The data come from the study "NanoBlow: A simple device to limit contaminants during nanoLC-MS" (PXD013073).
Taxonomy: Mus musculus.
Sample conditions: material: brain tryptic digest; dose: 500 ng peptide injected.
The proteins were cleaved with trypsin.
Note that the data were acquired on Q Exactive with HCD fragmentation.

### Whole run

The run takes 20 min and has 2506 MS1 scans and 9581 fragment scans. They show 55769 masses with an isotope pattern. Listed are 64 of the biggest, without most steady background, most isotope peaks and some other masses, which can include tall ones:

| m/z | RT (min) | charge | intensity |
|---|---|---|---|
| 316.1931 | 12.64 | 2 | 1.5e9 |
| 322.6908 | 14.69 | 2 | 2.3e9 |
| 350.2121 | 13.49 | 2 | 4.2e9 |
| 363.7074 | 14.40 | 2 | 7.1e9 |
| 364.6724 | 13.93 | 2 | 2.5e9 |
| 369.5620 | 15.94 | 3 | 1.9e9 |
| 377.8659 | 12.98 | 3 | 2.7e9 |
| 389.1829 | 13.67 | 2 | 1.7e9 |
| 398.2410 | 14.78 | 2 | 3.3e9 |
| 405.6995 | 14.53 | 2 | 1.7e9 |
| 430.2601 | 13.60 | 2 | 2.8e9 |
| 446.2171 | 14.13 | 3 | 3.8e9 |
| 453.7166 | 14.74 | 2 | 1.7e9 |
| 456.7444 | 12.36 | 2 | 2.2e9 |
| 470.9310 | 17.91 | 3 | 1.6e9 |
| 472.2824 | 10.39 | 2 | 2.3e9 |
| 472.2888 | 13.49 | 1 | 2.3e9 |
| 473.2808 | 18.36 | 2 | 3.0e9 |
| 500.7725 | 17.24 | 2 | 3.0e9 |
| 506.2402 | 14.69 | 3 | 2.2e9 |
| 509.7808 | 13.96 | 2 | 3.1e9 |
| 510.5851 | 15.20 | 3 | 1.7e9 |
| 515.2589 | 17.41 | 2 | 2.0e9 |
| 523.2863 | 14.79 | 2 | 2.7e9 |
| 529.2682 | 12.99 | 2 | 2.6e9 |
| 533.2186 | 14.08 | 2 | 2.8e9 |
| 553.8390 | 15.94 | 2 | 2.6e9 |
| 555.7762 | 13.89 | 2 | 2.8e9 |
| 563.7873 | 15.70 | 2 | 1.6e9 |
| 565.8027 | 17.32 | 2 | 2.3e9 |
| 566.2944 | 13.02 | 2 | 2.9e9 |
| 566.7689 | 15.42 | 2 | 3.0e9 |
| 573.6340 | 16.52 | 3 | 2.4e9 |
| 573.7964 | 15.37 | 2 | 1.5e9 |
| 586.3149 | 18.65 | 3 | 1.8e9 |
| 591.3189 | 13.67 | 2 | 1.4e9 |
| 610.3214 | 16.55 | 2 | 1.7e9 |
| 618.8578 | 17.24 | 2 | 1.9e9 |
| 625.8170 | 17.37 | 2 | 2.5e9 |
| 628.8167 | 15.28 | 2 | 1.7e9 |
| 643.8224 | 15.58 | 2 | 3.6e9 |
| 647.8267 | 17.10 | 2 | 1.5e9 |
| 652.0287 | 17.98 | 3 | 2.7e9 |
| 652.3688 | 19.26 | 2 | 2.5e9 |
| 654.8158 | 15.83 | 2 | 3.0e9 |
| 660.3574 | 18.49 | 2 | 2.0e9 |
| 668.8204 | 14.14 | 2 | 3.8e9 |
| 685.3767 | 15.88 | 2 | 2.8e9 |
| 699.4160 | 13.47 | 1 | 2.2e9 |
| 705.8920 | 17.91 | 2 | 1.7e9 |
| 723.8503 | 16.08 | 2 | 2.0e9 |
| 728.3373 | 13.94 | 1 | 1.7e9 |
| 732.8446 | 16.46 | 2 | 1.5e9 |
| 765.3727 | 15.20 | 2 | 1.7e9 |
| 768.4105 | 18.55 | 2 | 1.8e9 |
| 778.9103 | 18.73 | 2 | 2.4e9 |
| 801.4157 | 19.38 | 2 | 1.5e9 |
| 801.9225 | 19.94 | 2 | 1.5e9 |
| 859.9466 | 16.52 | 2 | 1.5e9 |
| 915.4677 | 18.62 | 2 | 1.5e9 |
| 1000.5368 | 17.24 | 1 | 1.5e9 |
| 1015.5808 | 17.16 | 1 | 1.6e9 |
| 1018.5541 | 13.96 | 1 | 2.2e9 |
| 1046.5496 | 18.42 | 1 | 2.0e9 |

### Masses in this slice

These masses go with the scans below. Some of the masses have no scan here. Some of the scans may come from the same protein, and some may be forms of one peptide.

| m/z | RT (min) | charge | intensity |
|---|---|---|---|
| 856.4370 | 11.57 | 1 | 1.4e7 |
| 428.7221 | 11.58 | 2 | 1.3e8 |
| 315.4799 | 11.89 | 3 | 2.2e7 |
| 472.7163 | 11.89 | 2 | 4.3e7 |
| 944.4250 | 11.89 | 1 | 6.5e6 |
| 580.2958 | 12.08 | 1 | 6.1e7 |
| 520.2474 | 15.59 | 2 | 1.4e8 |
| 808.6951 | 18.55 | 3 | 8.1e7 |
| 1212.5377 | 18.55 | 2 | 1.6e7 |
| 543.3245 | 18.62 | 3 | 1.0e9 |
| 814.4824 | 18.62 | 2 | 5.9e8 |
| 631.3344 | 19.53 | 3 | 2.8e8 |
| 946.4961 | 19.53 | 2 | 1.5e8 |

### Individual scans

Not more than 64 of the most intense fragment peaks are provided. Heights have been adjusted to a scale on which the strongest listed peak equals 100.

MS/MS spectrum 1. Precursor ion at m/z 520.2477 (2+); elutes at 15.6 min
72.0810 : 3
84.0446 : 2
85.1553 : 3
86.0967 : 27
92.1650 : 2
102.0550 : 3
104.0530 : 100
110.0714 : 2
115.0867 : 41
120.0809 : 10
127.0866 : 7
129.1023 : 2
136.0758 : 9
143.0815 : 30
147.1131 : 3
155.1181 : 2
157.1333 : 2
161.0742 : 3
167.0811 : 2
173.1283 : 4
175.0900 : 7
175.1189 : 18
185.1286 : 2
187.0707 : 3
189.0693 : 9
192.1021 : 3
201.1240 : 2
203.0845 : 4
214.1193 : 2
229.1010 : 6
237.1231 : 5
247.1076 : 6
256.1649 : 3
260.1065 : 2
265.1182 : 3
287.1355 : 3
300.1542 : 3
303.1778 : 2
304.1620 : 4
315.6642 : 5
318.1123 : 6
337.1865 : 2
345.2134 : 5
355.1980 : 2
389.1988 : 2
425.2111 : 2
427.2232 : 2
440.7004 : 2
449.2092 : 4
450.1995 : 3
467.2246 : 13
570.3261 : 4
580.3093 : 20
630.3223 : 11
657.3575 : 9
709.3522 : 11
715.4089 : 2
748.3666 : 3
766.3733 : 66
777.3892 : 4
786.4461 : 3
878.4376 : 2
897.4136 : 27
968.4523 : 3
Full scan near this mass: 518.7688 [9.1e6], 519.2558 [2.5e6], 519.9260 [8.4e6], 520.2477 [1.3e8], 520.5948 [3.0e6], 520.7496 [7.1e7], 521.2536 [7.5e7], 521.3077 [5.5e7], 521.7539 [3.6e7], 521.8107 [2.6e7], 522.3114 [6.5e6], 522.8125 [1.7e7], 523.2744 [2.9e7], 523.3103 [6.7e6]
Best hit: AAMGELYER
P(correct): 99%
From: Neurofilament heavy polypeptide (Nefh, P19246)
Labelled peaks:
84.0446: imm. E-H2O
86.0967: imm. L/I
102.0550: imm. E
104.0530: imm. M
115.0867: a2
136.0758: imm. Y
143.0815: b2
161.0742: internal-MG-CO
175.0900: internal-AM-CO
175.1189: y1
187.0707: internal-GE
189.0693: internal-MG
203.0845: internal-AM
260.1065: internal-AMG
287.1355: y2-NH3
300.1542: internal-GEL
304.1620: y2
318.1123: internal-MGE
440.7004: y7-NH3 2+
449.2092: y7 2+
450.1995: y3-NH3
467.2246: y3
580.3093: y4
709.3522: y5
748.3666: y6-H2O
766.3733: y6
897.4136: y7
968.4523: y8

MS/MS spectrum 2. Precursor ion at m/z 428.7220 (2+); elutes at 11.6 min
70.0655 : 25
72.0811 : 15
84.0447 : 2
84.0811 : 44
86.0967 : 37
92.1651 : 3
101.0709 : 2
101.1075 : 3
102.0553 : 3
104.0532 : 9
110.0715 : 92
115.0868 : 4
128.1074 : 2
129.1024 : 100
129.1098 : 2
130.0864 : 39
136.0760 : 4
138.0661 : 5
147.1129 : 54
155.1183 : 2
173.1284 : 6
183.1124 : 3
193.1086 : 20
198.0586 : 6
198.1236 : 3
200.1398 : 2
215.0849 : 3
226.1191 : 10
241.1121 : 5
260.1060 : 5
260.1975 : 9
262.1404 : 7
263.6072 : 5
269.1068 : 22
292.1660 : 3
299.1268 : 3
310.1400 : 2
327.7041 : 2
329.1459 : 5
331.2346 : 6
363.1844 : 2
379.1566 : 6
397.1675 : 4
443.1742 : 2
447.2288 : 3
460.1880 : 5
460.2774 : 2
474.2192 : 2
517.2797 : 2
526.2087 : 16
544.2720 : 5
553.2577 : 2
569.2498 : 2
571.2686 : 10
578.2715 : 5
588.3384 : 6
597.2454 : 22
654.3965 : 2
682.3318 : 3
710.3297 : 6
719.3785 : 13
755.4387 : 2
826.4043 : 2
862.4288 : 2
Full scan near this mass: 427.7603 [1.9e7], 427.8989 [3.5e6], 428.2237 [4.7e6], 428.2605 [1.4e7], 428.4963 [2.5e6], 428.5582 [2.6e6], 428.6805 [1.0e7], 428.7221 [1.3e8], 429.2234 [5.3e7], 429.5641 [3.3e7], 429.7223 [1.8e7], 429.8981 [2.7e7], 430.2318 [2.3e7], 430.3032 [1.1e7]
Best hit: HMQEALK
P(correct): 99%
From: Microtubule-associated protein 1A (Map1a, Q9QYR6)
Labelled peaks:
84.0447: imm. E-H2O
84.0811: imm. K-NH3
86.0967: imm. L/I
101.0709: imm. Q
101.1075: imm. K
102.0553: imm. E
104.0532: imm. M
110.0715: imm. H
129.1024: y1-H2O
130.0864: y1-NH3
147.1129: y1
241.1121: a2
260.1060: internal-MQ
260.1975: y2
263.6072: b4 2+
269.1068: b2
299.1268: b5 2+
329.1459: internal-QEA
331.2346: y3
379.1566: b3-H2O
397.1675: b3
460.1880: internal-MQEA
460.2774: y4
526.2087: b4
569.2498: a5
588.3384: y5
597.2454: b5
682.3318: a6
710.3297: b6
719.3785: y6

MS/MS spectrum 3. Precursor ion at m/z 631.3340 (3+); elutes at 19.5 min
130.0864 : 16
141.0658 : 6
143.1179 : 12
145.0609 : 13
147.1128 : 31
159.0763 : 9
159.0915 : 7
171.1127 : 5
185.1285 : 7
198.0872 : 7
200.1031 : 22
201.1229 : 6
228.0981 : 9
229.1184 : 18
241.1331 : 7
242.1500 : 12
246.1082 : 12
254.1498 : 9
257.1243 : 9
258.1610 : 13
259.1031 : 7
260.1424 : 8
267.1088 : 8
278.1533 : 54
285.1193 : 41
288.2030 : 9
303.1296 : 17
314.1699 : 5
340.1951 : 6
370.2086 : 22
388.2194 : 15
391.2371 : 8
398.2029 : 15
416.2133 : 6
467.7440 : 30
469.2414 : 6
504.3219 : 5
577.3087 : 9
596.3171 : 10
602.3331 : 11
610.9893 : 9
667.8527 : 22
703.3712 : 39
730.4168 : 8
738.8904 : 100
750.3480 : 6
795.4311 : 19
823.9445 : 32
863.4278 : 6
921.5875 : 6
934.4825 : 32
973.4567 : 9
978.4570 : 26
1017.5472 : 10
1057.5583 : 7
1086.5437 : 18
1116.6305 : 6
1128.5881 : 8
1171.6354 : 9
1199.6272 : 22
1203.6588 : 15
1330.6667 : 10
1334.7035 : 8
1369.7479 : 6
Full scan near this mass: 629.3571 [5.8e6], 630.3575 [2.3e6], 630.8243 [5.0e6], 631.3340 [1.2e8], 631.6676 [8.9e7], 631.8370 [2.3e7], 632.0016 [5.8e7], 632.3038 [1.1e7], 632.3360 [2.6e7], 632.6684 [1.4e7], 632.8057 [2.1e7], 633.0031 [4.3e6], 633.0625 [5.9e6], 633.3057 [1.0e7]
Best hit: SGTGIAAMSVMRPELIMK
P(correct): 99%
From: V-type proton ATPase 16 kDa proteolipid subunit c (Atp6v0c, P63082)
Labelled peaks:
130.0864: y1-NH3
141.0658: internal-GT-H2O
143.1179: internal-GI-CO
145.0609: b2
147.1128: y1
159.0763: internal-GT
171.1127: internal-GI
185.1285: internal-IA
228.0981: b3-H2O
242.1500: internal-GIA
246.1082: b3
260.1424: y2-H2O
278.1533: y2
285.1193: b4-H2O
303.1296: b4
388.2194: a5
391.2371: y3
398.2029: b5-H2O
416.2133: b5
469.2414: b6-H2O
504.3219: y4
602.3331: y10 2+
667.8527: y11 2+
703.3712: y12 2+
730.4168: y6
738.8904: y13 2+
795.4311: y14 2+
823.9445: y15 2+
1116.6305: y9
1203.6588: y10
1334.7035: y11

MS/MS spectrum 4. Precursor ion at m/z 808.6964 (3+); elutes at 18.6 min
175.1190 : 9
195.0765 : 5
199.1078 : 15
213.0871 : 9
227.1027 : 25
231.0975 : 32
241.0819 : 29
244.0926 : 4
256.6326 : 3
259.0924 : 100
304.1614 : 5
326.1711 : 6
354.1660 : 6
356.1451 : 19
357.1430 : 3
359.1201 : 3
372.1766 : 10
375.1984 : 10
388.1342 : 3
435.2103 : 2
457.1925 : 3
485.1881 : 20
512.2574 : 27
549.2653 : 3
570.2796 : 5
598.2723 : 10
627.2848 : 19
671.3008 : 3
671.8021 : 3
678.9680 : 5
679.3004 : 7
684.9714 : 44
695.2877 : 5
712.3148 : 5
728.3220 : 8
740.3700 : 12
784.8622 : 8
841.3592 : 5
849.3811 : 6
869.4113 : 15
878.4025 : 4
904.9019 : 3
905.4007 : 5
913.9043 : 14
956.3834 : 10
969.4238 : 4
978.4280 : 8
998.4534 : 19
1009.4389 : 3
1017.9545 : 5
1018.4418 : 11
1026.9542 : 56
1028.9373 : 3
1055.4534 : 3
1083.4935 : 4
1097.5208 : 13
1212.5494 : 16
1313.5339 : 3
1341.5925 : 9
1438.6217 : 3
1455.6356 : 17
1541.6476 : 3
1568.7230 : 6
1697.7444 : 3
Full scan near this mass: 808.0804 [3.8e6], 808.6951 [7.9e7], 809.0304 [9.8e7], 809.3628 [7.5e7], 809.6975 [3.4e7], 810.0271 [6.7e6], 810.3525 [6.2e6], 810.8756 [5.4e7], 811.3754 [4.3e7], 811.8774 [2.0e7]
Best hit: EEIPEEELNEDVEEIDHAER
P(correct): 99%
From: Plasma membrane calcium-transporting ATPase 2 (Atp2b2, Q9R0K7)
Labelled peaks:
175.1190: y1
199.1078: internal-PE-CO
227.1027: internal-PE
231.0975: a2
241.0819: b2-H2O
244.0926: internal-NE
256.6326: y4 2+
259.0924: b2
304.1614: y2
354.1660: b3-H2O
356.1451: internal-PEE
359.1201: internal-NED
372.1766: b3
375.1984: y3
388.1342: internal-EEE
435.2103: y7 2+
485.1881: internal-PEEE
512.2574: y4
549.2653: y9 2+
570.2796: a5
598.2723: b5
627.2848: y5
671.3008: y11 2+
671.8021: y11 2+ isotope
684.9714: y17 3+
712.3148: internal-PEEELN
728.3220: y12 2+
740.3700: y6
784.8622: y13 2+
849.3811: y14 2+
869.4113: y7
904.9019: y15-H2O 2+
905.4007: y15-NH3 2+
913.9043: y15 2+
978.4280: y16 2+
998.4534: y8
1017.9545: y17-H2O 2+
1018.4418: y17-NH3 2+
1026.9542: y17 2+
1083.4935: b9
1097.5208: y9
1341.5925: y11
1438.6217: y12-NH3
1455.6356: y12
1568.7230: y13

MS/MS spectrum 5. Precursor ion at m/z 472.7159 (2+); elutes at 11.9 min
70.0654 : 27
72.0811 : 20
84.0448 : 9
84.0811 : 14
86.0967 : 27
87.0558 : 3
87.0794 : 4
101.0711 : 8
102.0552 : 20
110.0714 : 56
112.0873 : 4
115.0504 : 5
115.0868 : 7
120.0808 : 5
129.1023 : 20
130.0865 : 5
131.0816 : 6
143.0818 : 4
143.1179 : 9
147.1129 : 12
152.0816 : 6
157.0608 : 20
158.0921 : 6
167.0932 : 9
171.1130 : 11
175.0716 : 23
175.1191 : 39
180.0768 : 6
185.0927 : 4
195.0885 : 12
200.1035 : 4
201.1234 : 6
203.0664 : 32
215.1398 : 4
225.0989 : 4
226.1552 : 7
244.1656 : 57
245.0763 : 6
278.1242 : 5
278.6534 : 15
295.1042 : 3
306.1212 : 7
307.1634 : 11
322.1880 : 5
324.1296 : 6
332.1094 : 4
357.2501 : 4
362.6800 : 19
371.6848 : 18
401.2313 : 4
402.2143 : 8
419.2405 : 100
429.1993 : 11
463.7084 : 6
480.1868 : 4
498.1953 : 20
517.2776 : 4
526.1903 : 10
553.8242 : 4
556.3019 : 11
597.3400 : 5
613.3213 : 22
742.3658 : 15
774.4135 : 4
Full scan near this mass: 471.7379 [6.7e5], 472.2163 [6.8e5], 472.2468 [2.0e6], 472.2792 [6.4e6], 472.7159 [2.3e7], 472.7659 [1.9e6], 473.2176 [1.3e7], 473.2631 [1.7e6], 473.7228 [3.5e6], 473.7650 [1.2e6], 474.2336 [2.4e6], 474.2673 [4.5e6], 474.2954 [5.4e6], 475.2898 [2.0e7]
Best hit: SDEGHPFR
P(correct): 99%
From: Reticulon-4 (Rtn4, Q99P72)
Labelled peaks:
70.0654: imm. P
84.0448: imm. E-H2O
102.0552: imm. E
110.0714: imm. H
112.0873: imm. R-NH3
120.0808: imm. F
158.0921: y1-NH3
167.0932: internal-GH-CO
175.0716: a2
175.1191: y1
195.0885: internal-GH
203.0664: b2
245.0763: internal-DE
278.6534: y4 2+
306.1212: internal-EGH-H2O
307.1634: y5 2+
322.1880: y2
324.1296: internal-EGH
332.1094: b3
362.6800: y6-H2O 2+
371.6848: y6 2+
401.2313: y3-H2O
402.2143: y3-NH3
419.2405: y3
429.1993: y7 2+
463.7084: prec-H2O 2+
498.1953: a5
526.1903: b5
556.3019: y4
613.3213: y5
742.3658: y6

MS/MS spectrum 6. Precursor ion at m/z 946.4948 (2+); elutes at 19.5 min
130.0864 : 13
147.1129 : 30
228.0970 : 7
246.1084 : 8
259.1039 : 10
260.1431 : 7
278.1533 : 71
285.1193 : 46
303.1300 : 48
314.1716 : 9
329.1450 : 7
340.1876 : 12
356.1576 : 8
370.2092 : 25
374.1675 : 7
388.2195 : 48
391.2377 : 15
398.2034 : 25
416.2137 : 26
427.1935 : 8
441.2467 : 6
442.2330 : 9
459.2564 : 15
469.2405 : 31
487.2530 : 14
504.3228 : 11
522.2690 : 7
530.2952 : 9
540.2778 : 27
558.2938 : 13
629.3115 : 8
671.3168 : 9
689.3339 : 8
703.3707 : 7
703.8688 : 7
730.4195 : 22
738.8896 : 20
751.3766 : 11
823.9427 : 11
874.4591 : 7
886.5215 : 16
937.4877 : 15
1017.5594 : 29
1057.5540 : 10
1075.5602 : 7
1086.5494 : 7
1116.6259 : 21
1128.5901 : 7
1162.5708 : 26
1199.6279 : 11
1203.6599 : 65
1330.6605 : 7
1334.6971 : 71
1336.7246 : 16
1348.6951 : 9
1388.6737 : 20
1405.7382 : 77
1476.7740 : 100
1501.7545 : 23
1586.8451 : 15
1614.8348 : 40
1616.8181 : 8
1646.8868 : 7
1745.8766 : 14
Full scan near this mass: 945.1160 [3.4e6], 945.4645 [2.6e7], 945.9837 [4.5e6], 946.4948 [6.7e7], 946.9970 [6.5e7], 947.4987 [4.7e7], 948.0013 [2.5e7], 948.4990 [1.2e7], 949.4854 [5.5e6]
Same neutral mass as scan 3, in a different charge state and at about the same time. Recurring here: that scan's y4, y6, y9, y10, y11, y12 2+, y13 2+ and y15 2+.
Best hit: SGTGIAAMSVMRPELIMK
P(correct): 99%
From: V-type proton ATPase 16 kDa proteolipid subunit c (Atp6v0c, P63082)
Labelled peaks:
130.0864: y1-NH3
147.1129: y1
228.0970: b3-H2O
246.1084: b3
260.1431: y2-H2O
278.1533: y2
285.1193: b4-H2O
303.1300: b4
340.1876: internal-PEL
388.2195: a5
391.2377: y3
398.2034: b5-H2O
416.2137: b5
459.2564: a6
469.2405: b6-H2O
487.2530: b6
504.3228: y4
530.2952: a7
540.2778: b7-H2O
558.2938: b7
671.3168: b8-H2O
689.3339: b8
703.3707: y12 2+
703.8688: y12 2+ isotope
730.4195: y6
738.8896: y13 2+
751.3766: b15 2+
823.9427: y15 2+
874.4591: y16 2+
886.5215: y7
937.4877: prec-H2O 2+
1017.5594: y8
1116.6259: y9
1162.5708: b12
1203.6599: y10
1334.6971: y11
1388.6737: b14
1405.7382: y12
1476.7740: y13
1501.7545: b15
1586.8451: a16
1614.8348: b16
1646.8868: y15
1745.8766: b17

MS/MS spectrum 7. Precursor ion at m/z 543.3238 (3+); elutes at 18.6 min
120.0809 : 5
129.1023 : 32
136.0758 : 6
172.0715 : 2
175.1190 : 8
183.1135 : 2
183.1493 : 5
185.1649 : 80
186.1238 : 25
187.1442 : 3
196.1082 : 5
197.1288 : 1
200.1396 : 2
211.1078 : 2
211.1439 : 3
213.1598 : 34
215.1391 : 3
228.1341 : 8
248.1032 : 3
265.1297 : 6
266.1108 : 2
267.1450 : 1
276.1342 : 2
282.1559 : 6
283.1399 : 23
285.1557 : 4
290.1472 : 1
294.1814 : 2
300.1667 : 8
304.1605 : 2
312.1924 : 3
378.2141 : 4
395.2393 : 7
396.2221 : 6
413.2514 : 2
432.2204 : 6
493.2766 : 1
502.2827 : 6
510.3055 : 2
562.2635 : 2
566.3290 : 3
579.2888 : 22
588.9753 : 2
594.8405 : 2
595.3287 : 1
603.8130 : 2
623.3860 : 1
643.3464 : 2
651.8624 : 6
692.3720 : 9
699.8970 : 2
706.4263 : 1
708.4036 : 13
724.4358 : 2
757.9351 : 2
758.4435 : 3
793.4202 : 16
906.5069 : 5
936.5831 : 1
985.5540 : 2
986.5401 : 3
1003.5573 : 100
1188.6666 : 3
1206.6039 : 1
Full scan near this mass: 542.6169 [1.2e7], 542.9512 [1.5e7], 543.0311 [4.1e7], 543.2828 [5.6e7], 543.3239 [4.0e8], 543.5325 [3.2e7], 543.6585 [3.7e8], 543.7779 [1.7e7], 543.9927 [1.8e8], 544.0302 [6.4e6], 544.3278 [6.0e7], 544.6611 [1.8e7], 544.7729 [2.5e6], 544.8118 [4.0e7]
Best hit: LVINGKPITIFQER
P(correct): 99%
From: Glyceraldehyde-3-phosphate dehydrogenase (Gapdh, P16858)
Labelled peaks:
120.0809: imm. F
172.0715: internal-NG
175.1190: y1
183.1493: internal-PI-CO
185.1649: a2
186.1238: internal-GK
187.1442: internal-IT-CO
197.1288: internal-IT-H2O
200.1396: internal-IN-CO
211.1439: internal-PI
213.1598: b2
215.1391: internal-IT
228.1341: internal-IN
276.1342: internal-FQ
285.1557: internal-ING
290.1472: y4 2+
294.1814: internal-PIT-H2O
300.1667: internal-NGK
304.1605: y2
312.1924: internal-PIT
413.2514: internal-INGK
432.2204: y3
493.2766: y8-H2O 2+
502.2827: y8 2+
562.2635: y4-NH3
566.3290: y9 2+
579.2888: y4
594.8405: y10 2+
643.3464: y11-NH3 2+
651.8624: y11 2+
692.3720: y5
699.8970: y12-NH3 2+
708.4036: y12 2+
757.9351: y13 2+
758.4435: y13 2+ isotope
793.4202: y6
906.5069: y7
936.5831: b9
985.5540: y8-H2O
1003.5573: y8
1188.6666: y10

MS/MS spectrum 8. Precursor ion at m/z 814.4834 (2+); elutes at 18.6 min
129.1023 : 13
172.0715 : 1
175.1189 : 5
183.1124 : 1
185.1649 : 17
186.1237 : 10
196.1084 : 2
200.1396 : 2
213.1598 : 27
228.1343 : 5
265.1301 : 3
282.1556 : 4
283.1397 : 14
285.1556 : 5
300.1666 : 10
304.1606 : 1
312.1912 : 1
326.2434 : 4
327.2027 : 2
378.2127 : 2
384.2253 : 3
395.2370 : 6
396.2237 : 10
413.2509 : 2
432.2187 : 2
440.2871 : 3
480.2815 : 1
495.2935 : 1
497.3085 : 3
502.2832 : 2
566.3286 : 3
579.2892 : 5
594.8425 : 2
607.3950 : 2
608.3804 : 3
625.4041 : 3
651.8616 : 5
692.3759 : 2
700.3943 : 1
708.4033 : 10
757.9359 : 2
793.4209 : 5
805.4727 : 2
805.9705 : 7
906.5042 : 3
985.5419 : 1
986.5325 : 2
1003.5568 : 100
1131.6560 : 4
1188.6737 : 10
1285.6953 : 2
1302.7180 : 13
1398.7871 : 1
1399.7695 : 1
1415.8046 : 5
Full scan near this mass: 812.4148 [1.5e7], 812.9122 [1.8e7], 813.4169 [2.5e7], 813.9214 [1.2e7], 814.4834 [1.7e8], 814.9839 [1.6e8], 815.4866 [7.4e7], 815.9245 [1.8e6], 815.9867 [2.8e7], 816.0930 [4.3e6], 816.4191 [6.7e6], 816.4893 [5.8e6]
The same neutral mass as scan 7, at another charge and at about the same time. Shared peaks include scan 7's y8, y8 2+, y9 2+, y10, y10 2+, y11 2+, y12 2+ and y13 2+.
Best hit: LVINGKPITIFQER
P(correct): 99%
From: Glyceraldehyde-3-phosphate dehydrogenase (Gapdh, P16858)
Labelled peaks:
172.0715: internal-NG
175.1189: y1
185.1649: a2
186.1237: internal-GK
200.1396: internal-IN-CO
213.1598: b2
228.1343: internal-IN
285.1556: internal-ING
300.1666: internal-NGK
304.1606: y2
312.1912: internal-PIT
326.2434: b3
327.2027: internal-VIN
384.2253: internal-VING
413.2509: internal-INGK
432.2187: y3
440.2871: b4
480.2815: b5-NH3
497.3085: b5
502.2832: y8 2+
566.3286: y9 2+
579.2892: y4
594.8425: y10 2+
607.3950: b6-H2O
608.3804: b6-NH3
625.4041: b6
651.8616: y11 2+
692.3759: y5
708.4033: y12 2+
757.9359: y13 2+
793.4209: y6
805.4727: prec-H2O 2+
805.9705: prec-NH3 2+
906.5042: y7
985.5419: y8-H2O
986.5325: y8-NH3
1003.5568: y8
1131.6560: y9
1188.6737: y10
1285.6953: y11-NH3
1302.7180: y11
1415.8046: y12

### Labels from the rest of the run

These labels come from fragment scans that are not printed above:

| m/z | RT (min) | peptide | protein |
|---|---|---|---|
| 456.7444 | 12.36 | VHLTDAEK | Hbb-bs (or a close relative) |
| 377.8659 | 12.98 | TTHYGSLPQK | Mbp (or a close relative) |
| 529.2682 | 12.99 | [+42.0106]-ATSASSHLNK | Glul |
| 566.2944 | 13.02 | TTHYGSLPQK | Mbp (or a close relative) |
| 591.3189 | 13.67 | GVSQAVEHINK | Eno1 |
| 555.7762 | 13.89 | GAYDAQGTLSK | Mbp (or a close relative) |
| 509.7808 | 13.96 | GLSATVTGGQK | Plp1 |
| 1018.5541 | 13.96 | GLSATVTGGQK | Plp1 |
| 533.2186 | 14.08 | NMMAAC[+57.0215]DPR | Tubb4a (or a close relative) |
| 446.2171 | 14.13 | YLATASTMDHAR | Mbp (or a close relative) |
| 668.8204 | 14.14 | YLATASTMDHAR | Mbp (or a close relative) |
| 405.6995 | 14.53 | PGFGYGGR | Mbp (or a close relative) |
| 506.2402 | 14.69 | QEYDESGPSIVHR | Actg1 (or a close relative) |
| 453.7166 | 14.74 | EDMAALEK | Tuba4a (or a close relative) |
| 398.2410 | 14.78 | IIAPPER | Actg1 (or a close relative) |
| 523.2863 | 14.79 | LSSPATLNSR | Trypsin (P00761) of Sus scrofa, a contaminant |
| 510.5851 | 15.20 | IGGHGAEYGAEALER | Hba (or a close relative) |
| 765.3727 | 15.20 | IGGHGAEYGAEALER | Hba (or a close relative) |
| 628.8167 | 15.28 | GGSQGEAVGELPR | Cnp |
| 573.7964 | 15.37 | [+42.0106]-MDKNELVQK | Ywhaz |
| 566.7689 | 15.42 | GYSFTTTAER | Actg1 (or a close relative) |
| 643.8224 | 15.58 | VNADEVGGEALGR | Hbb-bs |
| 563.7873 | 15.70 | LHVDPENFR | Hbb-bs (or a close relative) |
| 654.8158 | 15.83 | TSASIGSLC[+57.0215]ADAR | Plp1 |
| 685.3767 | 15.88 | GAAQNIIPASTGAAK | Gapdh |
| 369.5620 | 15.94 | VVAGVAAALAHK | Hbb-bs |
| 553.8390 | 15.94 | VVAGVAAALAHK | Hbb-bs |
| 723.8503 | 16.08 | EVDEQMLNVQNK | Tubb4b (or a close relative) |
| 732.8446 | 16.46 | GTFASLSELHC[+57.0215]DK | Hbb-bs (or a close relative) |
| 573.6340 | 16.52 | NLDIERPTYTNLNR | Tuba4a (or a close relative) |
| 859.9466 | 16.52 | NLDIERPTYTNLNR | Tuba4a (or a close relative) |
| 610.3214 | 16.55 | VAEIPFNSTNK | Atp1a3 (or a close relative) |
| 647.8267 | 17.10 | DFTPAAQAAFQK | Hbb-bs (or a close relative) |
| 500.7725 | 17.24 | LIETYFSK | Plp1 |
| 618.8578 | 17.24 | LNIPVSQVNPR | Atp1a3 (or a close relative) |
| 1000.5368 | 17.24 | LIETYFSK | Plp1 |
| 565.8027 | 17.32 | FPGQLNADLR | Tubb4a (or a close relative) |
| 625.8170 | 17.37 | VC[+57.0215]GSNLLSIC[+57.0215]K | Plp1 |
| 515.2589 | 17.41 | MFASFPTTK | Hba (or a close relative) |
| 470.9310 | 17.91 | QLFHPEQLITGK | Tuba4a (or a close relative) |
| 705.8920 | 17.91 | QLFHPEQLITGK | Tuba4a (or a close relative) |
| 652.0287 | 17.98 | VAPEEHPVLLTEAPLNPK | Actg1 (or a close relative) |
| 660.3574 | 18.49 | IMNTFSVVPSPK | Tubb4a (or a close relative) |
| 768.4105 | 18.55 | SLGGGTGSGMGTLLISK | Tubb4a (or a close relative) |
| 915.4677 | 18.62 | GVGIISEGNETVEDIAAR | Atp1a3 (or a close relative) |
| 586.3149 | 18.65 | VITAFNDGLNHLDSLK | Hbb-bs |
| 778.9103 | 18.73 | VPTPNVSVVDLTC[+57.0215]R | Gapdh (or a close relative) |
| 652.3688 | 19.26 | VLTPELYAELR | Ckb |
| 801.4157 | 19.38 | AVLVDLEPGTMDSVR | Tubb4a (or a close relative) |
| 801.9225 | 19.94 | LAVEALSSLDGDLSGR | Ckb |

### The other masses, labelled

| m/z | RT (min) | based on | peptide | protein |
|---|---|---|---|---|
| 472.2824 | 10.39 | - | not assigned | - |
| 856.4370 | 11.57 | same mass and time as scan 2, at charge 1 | HMQEALK | Map1a |
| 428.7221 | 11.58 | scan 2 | HMQEALK | Map1a |
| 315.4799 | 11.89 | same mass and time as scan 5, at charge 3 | SDEGHPFR | Rtn4 |
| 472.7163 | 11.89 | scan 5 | SDEGHPFR | Rtn4 |
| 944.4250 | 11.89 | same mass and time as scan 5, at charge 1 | SDEGHPFR | Rtn4 |
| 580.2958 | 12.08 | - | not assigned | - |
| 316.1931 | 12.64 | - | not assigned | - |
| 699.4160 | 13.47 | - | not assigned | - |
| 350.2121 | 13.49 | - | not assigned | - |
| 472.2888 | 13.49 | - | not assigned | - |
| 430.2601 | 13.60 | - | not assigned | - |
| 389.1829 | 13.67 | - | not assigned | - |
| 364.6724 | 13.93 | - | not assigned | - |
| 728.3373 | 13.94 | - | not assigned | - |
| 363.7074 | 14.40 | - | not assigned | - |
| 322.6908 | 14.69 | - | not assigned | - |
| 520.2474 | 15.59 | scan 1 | AAMGELYER | Nefh |
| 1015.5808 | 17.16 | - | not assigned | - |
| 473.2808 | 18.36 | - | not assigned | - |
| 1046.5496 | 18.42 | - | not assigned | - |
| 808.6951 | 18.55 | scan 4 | EEIPEEELNEDVEEIDHAER | Atp2b2 |
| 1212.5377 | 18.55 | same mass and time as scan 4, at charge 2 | EEIPEEELNEDVEEIDHAER | Atp2b2 |
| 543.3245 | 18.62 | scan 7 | LVINGKPITIFQER | Gapdh |
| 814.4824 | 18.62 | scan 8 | LVINGKPITIFQER | Gapdh |
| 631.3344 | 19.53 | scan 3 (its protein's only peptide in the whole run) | SGTGIAAMSVMRPELIMK | Atp6v0c (rests on one peptide) |
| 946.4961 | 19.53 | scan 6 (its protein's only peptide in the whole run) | SGTGIAAMSVMRPELIMK | Atp6v0c (rests on one peptide) |